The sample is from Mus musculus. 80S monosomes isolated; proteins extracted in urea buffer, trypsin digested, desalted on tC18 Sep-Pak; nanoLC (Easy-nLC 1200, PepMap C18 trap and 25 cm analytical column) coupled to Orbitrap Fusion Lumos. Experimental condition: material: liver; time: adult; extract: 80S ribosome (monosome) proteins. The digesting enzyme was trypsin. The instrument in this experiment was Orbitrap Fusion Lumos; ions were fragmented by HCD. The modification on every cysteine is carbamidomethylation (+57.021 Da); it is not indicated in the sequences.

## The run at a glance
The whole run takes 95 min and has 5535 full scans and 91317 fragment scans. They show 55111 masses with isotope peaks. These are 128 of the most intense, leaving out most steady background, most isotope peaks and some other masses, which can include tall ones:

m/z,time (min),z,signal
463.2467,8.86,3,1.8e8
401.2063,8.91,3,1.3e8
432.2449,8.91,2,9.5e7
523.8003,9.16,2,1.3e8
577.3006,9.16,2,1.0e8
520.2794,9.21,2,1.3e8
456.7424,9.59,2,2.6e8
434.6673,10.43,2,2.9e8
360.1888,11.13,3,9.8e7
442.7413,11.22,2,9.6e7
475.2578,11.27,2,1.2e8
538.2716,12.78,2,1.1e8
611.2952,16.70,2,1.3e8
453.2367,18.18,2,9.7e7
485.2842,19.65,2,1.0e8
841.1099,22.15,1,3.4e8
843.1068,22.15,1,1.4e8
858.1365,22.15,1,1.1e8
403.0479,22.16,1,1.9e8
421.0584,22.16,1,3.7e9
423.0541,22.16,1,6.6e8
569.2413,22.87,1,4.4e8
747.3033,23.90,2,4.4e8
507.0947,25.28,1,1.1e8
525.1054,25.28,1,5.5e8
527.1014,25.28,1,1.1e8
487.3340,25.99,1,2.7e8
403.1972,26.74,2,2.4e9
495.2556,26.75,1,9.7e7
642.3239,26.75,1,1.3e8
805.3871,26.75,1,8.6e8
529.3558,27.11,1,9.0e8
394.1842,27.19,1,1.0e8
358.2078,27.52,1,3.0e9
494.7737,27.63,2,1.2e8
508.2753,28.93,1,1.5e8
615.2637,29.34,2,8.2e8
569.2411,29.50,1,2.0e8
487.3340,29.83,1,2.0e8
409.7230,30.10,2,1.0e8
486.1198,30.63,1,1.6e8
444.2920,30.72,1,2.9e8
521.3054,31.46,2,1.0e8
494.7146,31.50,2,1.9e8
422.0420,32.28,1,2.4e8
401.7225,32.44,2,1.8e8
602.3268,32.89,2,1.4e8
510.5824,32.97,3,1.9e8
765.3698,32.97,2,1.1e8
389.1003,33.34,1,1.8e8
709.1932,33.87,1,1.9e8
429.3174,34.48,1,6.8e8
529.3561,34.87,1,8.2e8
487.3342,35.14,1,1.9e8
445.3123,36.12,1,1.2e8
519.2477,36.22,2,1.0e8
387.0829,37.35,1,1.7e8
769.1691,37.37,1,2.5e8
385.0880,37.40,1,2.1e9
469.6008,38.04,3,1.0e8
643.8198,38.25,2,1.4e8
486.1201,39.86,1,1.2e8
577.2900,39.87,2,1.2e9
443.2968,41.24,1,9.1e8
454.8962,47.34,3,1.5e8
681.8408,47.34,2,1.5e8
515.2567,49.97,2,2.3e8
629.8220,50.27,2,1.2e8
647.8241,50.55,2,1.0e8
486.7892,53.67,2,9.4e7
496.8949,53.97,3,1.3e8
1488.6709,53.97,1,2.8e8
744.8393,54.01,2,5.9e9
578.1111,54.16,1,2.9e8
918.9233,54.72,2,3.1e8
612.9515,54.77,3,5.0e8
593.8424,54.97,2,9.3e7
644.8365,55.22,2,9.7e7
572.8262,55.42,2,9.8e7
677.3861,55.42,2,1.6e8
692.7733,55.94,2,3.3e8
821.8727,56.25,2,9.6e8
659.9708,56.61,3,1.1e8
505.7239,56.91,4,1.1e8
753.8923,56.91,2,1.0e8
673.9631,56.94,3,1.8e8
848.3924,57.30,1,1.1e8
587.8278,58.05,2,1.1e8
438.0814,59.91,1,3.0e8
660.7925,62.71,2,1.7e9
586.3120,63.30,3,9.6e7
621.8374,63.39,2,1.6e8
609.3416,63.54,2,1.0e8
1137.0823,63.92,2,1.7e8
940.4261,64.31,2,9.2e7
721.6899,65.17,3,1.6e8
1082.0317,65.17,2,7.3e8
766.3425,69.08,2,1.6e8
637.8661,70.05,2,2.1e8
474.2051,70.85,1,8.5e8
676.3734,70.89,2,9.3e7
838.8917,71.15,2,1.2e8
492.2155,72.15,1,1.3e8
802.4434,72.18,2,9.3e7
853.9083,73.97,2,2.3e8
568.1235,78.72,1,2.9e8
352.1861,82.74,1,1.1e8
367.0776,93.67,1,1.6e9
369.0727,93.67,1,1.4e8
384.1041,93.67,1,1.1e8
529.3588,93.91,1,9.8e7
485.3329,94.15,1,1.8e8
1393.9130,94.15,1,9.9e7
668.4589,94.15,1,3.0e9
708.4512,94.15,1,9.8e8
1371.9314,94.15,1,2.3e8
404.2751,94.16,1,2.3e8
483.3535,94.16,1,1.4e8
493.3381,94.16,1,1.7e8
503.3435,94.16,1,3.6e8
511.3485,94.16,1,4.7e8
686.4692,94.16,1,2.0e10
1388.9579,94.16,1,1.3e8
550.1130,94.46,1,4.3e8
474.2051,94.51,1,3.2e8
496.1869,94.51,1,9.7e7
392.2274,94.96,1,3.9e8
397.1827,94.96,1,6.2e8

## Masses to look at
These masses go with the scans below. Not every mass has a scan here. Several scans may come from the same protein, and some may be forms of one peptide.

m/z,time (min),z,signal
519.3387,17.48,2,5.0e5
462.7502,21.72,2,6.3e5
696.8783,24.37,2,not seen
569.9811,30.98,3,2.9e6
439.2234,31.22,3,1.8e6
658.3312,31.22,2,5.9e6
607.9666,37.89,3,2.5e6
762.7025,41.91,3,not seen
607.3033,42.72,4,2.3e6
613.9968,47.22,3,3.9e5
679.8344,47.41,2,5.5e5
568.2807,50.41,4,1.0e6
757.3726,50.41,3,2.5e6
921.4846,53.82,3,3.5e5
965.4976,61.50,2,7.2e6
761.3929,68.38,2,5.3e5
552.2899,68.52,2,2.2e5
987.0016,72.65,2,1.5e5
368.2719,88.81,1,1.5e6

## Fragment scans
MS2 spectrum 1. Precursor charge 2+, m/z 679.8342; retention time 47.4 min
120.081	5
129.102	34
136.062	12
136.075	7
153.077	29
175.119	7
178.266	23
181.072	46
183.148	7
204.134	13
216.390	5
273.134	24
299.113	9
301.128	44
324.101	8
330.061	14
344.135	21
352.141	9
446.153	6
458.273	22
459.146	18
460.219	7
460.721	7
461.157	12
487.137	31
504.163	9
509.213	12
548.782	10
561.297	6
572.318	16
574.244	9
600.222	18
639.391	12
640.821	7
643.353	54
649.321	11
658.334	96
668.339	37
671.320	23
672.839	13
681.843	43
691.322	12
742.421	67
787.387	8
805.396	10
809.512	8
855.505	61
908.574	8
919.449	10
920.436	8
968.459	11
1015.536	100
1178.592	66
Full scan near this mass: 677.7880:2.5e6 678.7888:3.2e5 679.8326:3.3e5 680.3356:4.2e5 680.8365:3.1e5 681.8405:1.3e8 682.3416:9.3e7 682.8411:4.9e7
Candidates: {"(carb)-HYCIVANPVSR": "90%"}
Source protein: Major vault protein (Mvp, Q9EQK5)
Peak identities: Imm-Y = 136.08, a1 = 153.08, y1 = 175.12, b1 = 181.07, int YC = 324.10, b2 = 344.14, y4 = 458.27, b3 = 504.16, y5 = 572.32, y6 = 643.35, precursor-NH3²⁺ = 671.32, y7 = 742.42, y8 = 855.51, y9 = 1015.54, y10 = 1178.59

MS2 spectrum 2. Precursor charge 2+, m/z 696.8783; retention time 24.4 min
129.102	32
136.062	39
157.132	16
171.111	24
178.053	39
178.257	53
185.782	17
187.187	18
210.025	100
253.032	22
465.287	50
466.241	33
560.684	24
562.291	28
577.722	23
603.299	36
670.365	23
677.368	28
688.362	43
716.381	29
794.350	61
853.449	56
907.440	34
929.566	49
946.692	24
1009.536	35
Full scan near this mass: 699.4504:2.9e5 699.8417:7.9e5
Candidates: {"VAVNGVHLHYQR": "99%"}
Source protein: Serine hydrolase BPHL (Bphl, Q8R164)
Peak identities: b2 = 171.11, y3 = 466.24, y9²⁺ = 562.29, y4 = 603.30, b7 = 677.37, precursor-NH3²⁺ = 688.36, y5 = 716.38, y6 = 853.45, y8 = 1009.54

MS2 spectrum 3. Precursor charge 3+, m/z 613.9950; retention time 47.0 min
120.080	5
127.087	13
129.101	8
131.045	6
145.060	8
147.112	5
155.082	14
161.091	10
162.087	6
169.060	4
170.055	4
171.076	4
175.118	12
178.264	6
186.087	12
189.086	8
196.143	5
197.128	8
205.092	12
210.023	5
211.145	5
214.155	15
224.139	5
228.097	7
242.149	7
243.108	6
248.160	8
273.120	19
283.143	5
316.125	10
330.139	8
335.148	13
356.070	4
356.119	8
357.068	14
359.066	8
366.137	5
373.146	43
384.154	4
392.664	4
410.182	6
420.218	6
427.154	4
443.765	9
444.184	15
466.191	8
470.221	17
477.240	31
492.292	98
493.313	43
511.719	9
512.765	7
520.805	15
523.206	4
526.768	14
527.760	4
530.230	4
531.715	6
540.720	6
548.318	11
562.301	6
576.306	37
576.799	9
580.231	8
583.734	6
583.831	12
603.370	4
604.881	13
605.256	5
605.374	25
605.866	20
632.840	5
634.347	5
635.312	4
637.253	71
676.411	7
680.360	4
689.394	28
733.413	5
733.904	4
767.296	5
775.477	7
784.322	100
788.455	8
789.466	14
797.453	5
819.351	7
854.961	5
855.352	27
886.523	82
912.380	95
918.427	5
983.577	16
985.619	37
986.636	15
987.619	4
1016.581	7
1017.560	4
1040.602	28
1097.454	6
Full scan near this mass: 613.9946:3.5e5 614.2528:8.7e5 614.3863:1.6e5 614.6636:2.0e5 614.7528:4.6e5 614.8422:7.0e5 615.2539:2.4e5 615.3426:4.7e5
Candidates: {"MDKAQIHDLVLVGGSTR": "90%"}
Source protein: Heat shock 70 kDa protein 1A (Hspa1a, Q61696) (or a close relative)
Peak identities: y1 = 175.12, y4 = 420.22, b8²⁺ = 470.22, y5 = 477.24, b9²⁺ = 526.77, y6 = 576.31, b11²⁺ = 632.84, y7 = 689.39, y14²⁺ = 733.41, y8 = 788.46, y15²⁺ = 797.45, y16²⁺ = 854.96, y10 = 1016.58

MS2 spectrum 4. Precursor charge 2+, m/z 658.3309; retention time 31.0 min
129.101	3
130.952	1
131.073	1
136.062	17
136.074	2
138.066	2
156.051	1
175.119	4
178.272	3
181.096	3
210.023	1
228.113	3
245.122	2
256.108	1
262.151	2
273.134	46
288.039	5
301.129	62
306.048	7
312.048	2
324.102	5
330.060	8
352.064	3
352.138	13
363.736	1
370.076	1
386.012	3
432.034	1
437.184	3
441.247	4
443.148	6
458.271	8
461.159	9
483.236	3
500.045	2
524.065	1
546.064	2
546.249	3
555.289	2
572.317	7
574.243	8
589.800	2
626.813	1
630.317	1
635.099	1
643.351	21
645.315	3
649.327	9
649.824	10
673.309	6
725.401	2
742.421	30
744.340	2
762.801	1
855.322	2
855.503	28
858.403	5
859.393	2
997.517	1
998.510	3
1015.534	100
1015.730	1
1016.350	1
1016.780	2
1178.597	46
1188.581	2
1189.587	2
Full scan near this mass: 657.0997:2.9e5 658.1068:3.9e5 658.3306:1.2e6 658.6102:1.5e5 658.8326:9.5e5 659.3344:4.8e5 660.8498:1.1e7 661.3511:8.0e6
Relative to scan 1, the neutral mass is about 43.01 Da lighter. Recurring here: that scan's y1, y4, y5, y6, y7, y8, y9 and y10. Moved by the same mass: scan 1's b2 to 301.13, b3 to 461.16.
Candidates: {"HYCIVANPVSR": "99%"}
Source protein: Major vault protein (Mvp, Q9EQK5)
Peak identities: Imm-Y = 136.07, y1 = 175.12, y2-NH3 = 245.12, y2 = 262.15, a2 = 273.13, b2 = 301.13, int YC = 324.10, int YCI = 437.18, y4-NH3 = 441.25, b3-H2O = 443.15, y4 = 458.27, b3 = 461.16, a4 = 546.25, y5-NH3 = 555.29, y5 = 572.32, b4 = 574.24, y10²⁺ = 589.80, y6 = 643.35, a5 = 645.32, precursor-H2O²⁺ = 649.33, precursor-NH3²⁺ = 649.82, b5 = 673.31, y7-NH3 = 725.40, y7 = 742.42, y8 = 855.50, y9-H2O = 997.52, y9-NH3 = 998.51, y9 = 1015.53, y10 = 1178.60

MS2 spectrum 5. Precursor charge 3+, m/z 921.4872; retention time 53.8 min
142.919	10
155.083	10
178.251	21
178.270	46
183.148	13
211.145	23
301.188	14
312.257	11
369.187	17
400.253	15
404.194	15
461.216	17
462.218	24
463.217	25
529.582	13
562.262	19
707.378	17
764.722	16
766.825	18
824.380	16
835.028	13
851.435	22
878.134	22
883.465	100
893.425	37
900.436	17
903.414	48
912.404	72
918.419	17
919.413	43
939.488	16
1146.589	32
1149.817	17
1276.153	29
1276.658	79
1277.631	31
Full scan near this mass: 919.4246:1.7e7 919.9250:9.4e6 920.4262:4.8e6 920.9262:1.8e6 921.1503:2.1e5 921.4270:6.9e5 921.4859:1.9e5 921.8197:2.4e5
Candidates: {"IPPYHYIHVLDQNSNVSRVEVGPK with an M+1 precursor": "60%"}
Source protein: Major vault protein (Mvp, Q9EQK5), if the peptide is right
Peak identities: a2 = 183.15, b2 = 211.15, y3 = 301.19, y4 = 400.25, y13²⁺ = 707.38, y17²⁺ = 939.49, y22²⁺ = 1276.15, y22²⁺ 13C = 1276.66

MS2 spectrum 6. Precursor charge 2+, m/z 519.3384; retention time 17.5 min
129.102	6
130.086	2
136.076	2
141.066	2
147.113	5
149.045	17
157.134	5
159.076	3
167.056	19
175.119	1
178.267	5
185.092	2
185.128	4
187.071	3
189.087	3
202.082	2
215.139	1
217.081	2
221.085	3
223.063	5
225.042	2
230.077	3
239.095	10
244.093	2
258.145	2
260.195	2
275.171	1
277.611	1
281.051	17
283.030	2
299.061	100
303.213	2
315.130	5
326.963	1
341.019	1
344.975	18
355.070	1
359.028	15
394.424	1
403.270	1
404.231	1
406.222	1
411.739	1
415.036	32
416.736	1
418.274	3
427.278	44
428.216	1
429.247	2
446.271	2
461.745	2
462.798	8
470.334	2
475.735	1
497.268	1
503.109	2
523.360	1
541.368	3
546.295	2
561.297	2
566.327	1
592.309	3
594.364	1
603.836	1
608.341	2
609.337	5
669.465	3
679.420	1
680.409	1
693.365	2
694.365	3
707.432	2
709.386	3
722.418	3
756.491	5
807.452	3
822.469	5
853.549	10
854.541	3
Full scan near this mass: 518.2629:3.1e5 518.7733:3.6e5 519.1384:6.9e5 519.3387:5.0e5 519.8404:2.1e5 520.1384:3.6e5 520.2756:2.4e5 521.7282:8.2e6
Candidates: {"IAPSKAPILK": "99%"}
Source protein: Kininogen-1 (Kng1, O08677)
Peak identities: y1-H2O = 129.10, y1-NH3 = 130.09, y1 = 147.11, a2 = 157.13, b2 = 185.13, y2 = 260.20, y8-H2O²⁺ = 418.27, y8²⁺ = 427.28, y9²⁺ = 462.80, y4 = 470.33, y5 = 541.37, int PSKAPI = 594.36, y6 = 669.47, y7 = 756.49, y8 = 853.55

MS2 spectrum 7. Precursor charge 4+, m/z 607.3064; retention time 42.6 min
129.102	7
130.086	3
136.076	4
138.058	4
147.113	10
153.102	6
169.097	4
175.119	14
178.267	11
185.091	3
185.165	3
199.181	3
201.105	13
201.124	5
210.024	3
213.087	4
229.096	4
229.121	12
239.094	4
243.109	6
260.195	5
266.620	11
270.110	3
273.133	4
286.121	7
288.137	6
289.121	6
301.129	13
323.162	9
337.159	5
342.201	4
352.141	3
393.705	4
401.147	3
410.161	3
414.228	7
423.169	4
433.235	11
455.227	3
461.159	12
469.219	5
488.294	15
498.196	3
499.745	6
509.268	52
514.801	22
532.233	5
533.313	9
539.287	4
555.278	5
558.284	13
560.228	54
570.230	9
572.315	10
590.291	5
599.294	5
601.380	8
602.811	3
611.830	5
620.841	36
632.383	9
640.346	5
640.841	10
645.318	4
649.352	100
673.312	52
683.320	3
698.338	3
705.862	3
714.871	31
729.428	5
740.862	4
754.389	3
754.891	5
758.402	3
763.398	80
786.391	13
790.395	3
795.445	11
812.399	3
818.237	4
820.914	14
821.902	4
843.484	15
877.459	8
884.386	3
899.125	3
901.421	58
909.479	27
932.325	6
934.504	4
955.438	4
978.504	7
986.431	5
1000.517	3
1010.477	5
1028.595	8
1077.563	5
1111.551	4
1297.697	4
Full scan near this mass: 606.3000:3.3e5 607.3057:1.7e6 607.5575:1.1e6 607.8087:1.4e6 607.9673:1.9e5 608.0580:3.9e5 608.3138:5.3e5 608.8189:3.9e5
Candidates: {"HYCVILDPMGPDGKNQLGQKR": "99%"}
Source protein: Major vault protein (Mvp, Q9EQK5)
Peak identities: Imm-Y = 136.08, y1 = 175.12, int DP-CO = 185.09, int DP = 213.09, int NQ = 243.11, int GPD = 270.11, a2 = 273.13, int PMG = 286.12, b2 = 301.13, b5²⁺ = 337.16, int ILD = 342.20, b6²⁺ = 393.71, int DPMG = 401.15, y11³⁺ = 414.23, int YCV = 423.17, y12³⁺ = 433.24, b3 = 461.16, y4 = 488.29, b8²⁺ = 499.75, y14³⁺ = 509.27, y9²⁺ = 514.80, a4 = 532.23, b4 = 560.23, y10²⁺ = 572.32, y5 = 601.38, y11-H2O²⁺ = 611.83, y11²⁺ = 620.84, y12-H2O²⁺ = 640.35, y12-NH3²⁺ = 640.84, a5 = 645.32, y12²⁺ = 649.35, b5 = 673.31, y13-H2O²⁺ = 705.86, y13²⁺ = 714.87, y14-H2O²⁺ = 754.39, y14-NH3²⁺ = 754.89, a6 = 758.40, y14²⁺ = 763.40, b6 = 786.39, y15-NH3²⁺ = 812.40, y15²⁺ = 820.91, y7 = 843.48, y16²⁺ = 877.46, b7 = 901.42, y9 = 1028.60, y12 = 1297.70

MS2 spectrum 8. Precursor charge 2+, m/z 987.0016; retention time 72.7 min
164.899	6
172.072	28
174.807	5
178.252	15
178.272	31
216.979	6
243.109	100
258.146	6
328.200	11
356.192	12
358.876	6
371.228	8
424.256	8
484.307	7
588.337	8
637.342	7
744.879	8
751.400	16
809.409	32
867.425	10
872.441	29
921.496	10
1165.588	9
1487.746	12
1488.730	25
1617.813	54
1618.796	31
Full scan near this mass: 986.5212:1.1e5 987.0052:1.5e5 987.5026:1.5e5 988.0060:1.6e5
Candidates: {"(carb)-QAIPLDQNEGIYVQDVK": "40%"}
Source protein: Major vault protein (Mvp, Q9EQK5), if the peptide is right
Peak identities: b1 = 172.07, b2 = 243.11, a3 = 328.20, b3 = 356.19, y5 = 588.34, y6 = 751.40, b7 = 809.41, y8 = 921.50, y14 = 1617.81

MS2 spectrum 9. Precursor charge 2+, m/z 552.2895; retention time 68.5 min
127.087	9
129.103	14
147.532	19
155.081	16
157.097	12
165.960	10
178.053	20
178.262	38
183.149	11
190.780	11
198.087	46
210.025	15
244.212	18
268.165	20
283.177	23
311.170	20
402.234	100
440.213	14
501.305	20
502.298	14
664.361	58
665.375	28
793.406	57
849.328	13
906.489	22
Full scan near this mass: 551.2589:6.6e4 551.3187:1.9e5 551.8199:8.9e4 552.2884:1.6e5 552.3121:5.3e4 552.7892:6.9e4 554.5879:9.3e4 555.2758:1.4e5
Candidates: {"(carb)-GPLEYVPSAK": "85%"}
Source protein: Major vault protein (Mvp, Q9EQK5)
Peak identities: y1-H2O = 129.10, b2 = 198.09, a3 = 283.18, b3 = 311.17, y4 = 402.23, b4 = 440.21, y5 = 501.31, y6 = 664.36, y7 = 793.41, y8 = 906.49

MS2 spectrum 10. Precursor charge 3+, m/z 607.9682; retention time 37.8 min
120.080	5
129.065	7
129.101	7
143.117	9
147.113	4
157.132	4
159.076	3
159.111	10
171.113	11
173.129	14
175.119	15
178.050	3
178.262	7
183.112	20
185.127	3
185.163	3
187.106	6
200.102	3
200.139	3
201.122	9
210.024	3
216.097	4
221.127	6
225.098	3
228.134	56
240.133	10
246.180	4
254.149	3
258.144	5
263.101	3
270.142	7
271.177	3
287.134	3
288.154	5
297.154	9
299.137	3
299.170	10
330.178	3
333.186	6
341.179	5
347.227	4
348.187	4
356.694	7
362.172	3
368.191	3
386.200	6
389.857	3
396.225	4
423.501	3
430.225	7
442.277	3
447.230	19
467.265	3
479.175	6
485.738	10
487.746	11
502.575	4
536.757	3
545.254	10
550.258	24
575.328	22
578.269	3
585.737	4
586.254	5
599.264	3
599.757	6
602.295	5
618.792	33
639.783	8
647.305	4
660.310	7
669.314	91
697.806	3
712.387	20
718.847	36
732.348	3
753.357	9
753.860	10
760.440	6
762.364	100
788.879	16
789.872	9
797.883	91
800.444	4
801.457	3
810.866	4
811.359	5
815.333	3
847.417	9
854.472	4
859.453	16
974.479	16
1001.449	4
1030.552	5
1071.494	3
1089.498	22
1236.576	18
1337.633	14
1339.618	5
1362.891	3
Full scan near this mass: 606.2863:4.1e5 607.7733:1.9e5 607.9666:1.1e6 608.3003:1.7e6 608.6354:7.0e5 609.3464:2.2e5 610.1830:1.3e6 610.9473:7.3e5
Candidates: {"GAVASVTFDDFHKNSAR": "99%"}
Source protein: Major vault protein (Mvp, Q9EQK5)
Peak identities: Imm-F = 120.08, b2 = 129.07, int AV-CO = 143.12, int AS = 159.08, int SV-CO = 159.11, int AV = 171.11, int VT-CO = 173.13, y1 = 175.12, int VT-H2O = 183.11, int SV = 187.11, a3 = 200.14, int VT = 201.12, b3 = 228.13, int VAS-H2O = 240.13, int VAS = 258.14, int FD = 263.10, int SVT-H2O = 270.14, a4 = 271.18, int SVT = 288.15, b4 = 299.17, int KNS = 330.18, y3 = 333.19, y6-NH3²⁺ = 348.19, y6²⁺ = 356.69, b5-H2O = 368.19, b5 = 386.20, y7²⁺ = 430.23, y4 = 447.23, b6-H2O = 467.27, int TFDD = 479.18, y8²⁺ = 487.75, y9²⁺ = 545.25, y5 = 575.33, precursor-NH3³⁺ = 602.30, y10²⁺ = 618.79, y11-H2O²⁺ = 660.31, y11²⁺ = 669.31, y6 = 712.39, y12²⁺ = 718.85, y13-H2O²⁺ = 753.36, y13-NH3²⁺ = 753.86, y13²⁺ = 762.36, b15²⁺ = 788.88, y14²⁺ = 797.88, y15²⁺ = 847.42, y7 = 859.45, y8 = 974.48, y9-H2O = 1071.49, y9 = 1089.50, y10 = 1236.58, y11 = 1337.63

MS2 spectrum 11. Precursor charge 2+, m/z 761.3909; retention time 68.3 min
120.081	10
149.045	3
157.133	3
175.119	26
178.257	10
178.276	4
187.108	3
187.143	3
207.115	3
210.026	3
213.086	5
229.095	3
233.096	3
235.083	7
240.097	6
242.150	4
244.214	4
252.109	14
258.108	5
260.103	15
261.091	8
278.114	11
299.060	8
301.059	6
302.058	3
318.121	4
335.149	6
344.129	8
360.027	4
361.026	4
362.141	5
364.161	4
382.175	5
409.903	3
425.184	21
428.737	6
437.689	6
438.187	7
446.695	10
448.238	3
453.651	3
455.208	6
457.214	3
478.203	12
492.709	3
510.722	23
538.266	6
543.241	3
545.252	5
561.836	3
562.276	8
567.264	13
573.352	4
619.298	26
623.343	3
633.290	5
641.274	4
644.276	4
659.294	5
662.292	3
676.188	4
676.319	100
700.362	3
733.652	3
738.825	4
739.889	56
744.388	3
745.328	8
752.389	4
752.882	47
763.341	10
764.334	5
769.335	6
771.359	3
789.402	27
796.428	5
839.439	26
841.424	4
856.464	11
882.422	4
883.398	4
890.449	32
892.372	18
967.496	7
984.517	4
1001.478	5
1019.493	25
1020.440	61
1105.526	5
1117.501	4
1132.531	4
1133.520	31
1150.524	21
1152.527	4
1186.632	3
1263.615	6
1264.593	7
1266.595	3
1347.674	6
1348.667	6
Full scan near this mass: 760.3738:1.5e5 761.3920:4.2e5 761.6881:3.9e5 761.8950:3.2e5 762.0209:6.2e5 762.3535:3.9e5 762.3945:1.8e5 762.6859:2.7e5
Candidates: {"(carb)-SFFLQPGERLER": "90%"}
Source protein: Major vault protein (Mvp, Q9EQK5)
Peak identities: Imm-F = 120.08, y1 = 175.12, b2-H2O = 260.10, b2 = 278.11, b3 = 425.18, y7²⁺ = 428.74, b4 = 538.27, y4 = 573.35, precursor-H2O²⁺ = 752.39, precursor-NH3²⁺ = 752.88, y7-NH3 = 839.44, y7 = 856.46, y8-NH3 = 967.50, y8 = 984.52, b11 = 1347.67, b11 13C = 1348.67

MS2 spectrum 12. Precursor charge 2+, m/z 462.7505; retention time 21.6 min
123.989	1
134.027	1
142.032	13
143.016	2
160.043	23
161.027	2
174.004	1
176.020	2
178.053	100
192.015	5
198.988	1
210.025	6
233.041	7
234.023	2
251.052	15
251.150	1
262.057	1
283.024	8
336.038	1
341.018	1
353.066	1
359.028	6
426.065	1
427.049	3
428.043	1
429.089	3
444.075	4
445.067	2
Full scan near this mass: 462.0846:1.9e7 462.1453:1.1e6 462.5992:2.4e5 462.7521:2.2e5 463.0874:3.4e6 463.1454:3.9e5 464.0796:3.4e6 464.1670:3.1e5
Candidates: {"LHLMPEGK": "60%"}
Source protein: Serine hydrolase BPHL (Bphl, Q8R164), if the peptide is right
Peak identities: b2 = 251.15

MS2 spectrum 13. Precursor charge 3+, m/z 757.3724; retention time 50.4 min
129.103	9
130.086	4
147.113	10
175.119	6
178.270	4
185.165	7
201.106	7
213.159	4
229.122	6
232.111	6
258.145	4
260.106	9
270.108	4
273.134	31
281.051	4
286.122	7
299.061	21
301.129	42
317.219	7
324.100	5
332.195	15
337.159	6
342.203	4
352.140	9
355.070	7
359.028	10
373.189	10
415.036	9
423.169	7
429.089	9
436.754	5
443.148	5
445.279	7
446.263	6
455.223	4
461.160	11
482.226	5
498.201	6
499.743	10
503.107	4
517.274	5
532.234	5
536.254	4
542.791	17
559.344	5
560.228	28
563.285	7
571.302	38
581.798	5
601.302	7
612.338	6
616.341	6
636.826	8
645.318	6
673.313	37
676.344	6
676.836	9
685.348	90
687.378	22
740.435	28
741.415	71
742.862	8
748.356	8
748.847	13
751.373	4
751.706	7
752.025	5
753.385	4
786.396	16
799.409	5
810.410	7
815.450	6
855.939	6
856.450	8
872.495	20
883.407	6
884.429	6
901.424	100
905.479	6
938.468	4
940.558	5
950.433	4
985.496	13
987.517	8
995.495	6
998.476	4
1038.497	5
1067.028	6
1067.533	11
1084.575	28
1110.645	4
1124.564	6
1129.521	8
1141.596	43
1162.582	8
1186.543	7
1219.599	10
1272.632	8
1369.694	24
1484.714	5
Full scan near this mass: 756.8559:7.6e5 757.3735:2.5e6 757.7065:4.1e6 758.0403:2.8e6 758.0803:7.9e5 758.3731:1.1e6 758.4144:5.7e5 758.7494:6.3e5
Relative to scan 7, this peptide measures about 156.10 Da lighter. The peaks in common include that scan's b2, b3, b4, b5, b5²⁺, b6, b7 and b8²⁺. Shifted by that mass, divided by the ion's charge: that scan's y4 to 332.20 (y3 here), y5 to 445.28 (y4 here), y7 to 687.38 (y6 here), y9 to 872.50 (y8 here), y9²⁺ to 436.75 (y8²⁺ here).
Candidates: {"HYCVILDPMGPDGKNQLGQK": "99%"}
Source protein: Major vault protein (Mvp, Q9EQK5)
Peak identities: y1-H2O = 129.10, y1-NH3 = 130.09, y1 = 147.11, int CV-CO = 232.11, y2-NH3 = 258.15, int CV = 260.11, int GPD = 270.11, a2 = 273.13, int PMG = 286.12, b2 = 301.13, int YC = 324.10, y3 = 332.20, b5²⁺ = 337.16, int ILD = 342.20, int CVI = 373.19, int YCV = 423.17, y8²⁺ = 436.75, b3-H2O = 443.15, y4 = 445.28, b3 = 461.16, int PMGPD = 498.20, b8²⁺ = 499.74, a4 = 532.23, int YCVI = 536.25, y10²⁺ = 542.79, b4 = 560.23, y11²⁺ = 571.30, y12²⁺ = 636.83, a5 = 645.32, b5 = 673.31, y13-H2O²⁺ = 676.34, y13-NH3²⁺ = 676.84, y13²⁺ = 685.35, y6 = 687.38, y14²⁺ = 742.86, precursor-H2O³⁺ = 751.37, precursor-H2O³⁺ 13C = 751.71, b6 = 786.40, y15²⁺ = 799.41, y16²⁺ = 855.94, y8 = 872.50, b7-H2O = 883.41, b7 = 901.42, y17²⁺ = 905.48, y18²⁺ = 985.50, y9 = 987.52, b8 = 998.48, y19²⁺ = 1067.03, y19²⁺ 13C = 1067.53, y10 = 1084.58, y11-NH3 = 1124.56, b9 = 1129.52, y11 = 1141.60, b10 = 1186.54, y12 = 1272.63, y13 = 1369.69, y14 = 1484.71
Another precursor seems to contribute: VISTTKAPAAIGPYSQAVQVDR (3+), giving y1 = 175.12, b2 = 213.16, y4 = 517.27, y5 = 616.34, b12 = 1110.65, y10 = 1162.58, y11 = 1219.60

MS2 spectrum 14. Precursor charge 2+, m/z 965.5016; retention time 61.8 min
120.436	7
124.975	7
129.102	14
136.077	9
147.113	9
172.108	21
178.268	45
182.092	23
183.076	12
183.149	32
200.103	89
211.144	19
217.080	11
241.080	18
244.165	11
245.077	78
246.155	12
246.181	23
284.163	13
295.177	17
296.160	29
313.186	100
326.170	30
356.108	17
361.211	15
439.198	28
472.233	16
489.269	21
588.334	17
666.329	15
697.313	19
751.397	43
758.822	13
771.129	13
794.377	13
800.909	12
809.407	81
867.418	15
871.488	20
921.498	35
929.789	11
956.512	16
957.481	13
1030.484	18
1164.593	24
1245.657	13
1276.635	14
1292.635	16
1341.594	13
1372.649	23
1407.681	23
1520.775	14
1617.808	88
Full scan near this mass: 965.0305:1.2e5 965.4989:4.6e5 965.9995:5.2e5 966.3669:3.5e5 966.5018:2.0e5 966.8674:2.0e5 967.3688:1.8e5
Candidates: {"QAIPLDQNEGIYVQDVK": "99%"}
Source protein: Major vault protein (Mvp, Q9EQK5)
Peak identities: y1-H2O = 129.10, Imm-Y = 136.08, y1 = 147.11, a2 = 172.11, b2-H2O = 182.09, b2-NH3 = 183.08, int IP-CO = 183.15, b2 = 200.10, int IP = 211.14, y2 = 246.18, b3-H2O = 295.18, b3-NH3 = 296.16, b3 = 313.19, int PLD = 326.17, y3 = 361.21, y4-NH3 = 472.23, y4 = 489.27, y5 = 588.33, int PLDQNE = 697.31, y6 = 751.40, y14²⁺ = 809.41, y8 = 921.50, y10 = 1164.59, y11 = 1292.64, y12 = 1407.68, y13 = 1520.78, y14 = 1617.81

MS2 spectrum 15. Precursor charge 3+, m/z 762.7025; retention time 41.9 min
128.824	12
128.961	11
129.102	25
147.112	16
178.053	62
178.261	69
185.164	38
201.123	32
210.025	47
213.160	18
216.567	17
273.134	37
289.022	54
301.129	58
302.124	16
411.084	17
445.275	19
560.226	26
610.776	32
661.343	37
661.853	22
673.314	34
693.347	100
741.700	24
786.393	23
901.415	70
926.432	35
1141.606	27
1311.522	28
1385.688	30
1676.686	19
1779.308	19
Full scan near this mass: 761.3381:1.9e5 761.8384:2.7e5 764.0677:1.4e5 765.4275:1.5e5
Compared with scan 13, this peptide measures about 15.99 Da heavier. The peaks in common include scan 13's b2, b4, b5, b6, b7, y1, y4 and y11. Moved by the same mass, divided by the ion's charge: scan 13's y13 to 1385.69, y13²⁺ to 693.35.
Candidates: {"HYCVILDPM(ox)GPDGKNQLGQK": "90%"}
Source protein: Major vault protein (Mvp, Q9EQK5)
Peak identities: y1-H2O = 129.10, y1 = 147.11, int VI-CO = 185.16, int VI = 213.16, a2 = 273.13, b2 = 301.13, y4 = 445.28, b4 = 560.23, y13-CH4SO²⁺ = 661.34, b5 = 673.31, y13²⁺ = 693.35, b6 = 786.39, b7 = 901.42, y11 = 1141.61, y13 = 1385.69

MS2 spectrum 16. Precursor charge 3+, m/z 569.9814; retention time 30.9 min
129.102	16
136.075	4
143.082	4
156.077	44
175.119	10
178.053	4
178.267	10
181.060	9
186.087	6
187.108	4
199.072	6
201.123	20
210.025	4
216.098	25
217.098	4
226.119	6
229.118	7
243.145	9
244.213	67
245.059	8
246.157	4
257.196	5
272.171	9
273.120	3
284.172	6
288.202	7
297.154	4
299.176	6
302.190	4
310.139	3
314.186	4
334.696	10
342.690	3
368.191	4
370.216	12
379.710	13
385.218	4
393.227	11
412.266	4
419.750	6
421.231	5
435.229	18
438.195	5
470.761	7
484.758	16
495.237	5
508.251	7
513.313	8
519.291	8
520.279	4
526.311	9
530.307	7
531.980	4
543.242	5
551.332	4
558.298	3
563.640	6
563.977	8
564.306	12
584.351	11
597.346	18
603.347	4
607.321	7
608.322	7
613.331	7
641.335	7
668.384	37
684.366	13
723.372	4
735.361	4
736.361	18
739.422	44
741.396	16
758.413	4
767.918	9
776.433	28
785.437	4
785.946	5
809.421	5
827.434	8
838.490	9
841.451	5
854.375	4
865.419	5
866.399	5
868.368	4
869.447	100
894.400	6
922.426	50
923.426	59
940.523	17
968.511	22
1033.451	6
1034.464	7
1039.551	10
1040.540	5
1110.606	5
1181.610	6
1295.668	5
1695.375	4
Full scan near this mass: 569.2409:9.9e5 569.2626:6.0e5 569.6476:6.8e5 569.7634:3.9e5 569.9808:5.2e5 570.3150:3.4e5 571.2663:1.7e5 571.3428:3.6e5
Candidates: {"VAQAARAAAASPPSRQR": "90%"}
Source protein: Uncharacterized protein (Gm9802, Q9D1U8)
Peak identities: y1 = 175.12, b3 = 299.18, b7²⁺ = 334.70, b8²⁺ = 370.22, b11²⁺ = 484.76, precursor-H2O³⁺ = 563.98, precursor-NH3³⁺ = 564.31, b6 = 597.35, b7 = 668.38, b8 = 739.42, b16-H2O²⁺ = 758.41, y7 = 827.43, b11 = 968.51, y10 = 1040.54
Another precursor seems to contribute: SQGEEVDFAR (2+), giving b2 = 216.10, y2 = 246.16, b3 = 273.12, y3 = 393.23, y4 = 508.25, y5 = 607.32, y6 = 736.36, y8 = 922.43

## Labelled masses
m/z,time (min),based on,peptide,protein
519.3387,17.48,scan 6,IAPSKAPILK,Kng1
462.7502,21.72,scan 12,LHLMPEGK (uncertain),"Bphl, if the peptide is right"
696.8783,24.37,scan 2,VAVNGVHLHYQR,Bphl
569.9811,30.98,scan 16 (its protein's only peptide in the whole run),VAQAARAAAASPPSRQR,Uncharacterized protein (Q9D1U8) (rests on one peptide)
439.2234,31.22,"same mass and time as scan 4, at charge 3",HYCIVANPVSR,Mvp
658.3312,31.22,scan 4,HYCIVANPVSR,Mvp
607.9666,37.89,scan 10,GAVASVTFDDFHKNSAR,Mvp
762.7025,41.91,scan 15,HYCVILDPM(ox)GPDGKNQLGQK,Mvp
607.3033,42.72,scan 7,HYCVILDPMGPDGKNQLGQKR,Mvp
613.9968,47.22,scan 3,MDKAQIHDLVLVGGSTR,Hspa1a (or a close relative)
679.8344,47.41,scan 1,(carb)-HYCIVANPVSR,Mvp
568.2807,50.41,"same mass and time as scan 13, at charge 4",HYCVILDPMGPDGKNQLGQK,Mvp
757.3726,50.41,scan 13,HYCVILDPMGPDGKNQLGQK,Mvp
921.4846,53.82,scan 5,IPPYHYIHVLDQNSNVSRVEVGPK with an M+1 precursor (uncertain),"Mvp, if the peptide is right"
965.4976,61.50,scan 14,QAIPLDQNEGIYVQDVK,Mvp
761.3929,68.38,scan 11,(carb)-SFFLQPGERLER,Mvp
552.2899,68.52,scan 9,(carb)-GPLEYVPSAK,Mvp
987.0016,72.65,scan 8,(carb)-QAIPLDQNEGIYVQDVK (only a guess),"Mvp, if the peptide is right"
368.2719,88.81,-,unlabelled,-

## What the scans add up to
- Scans 1, 4, 7, 9, 10, 11, 13, 14 and 15: 7 peptides of Major vault protein (Mvp, Q9EQK5). These scans cover residues 57-67, 280-300, 307-318, 361-370, 378-394 and 581-597 of its 861 residues. Scans 5 and 8 may belong here too.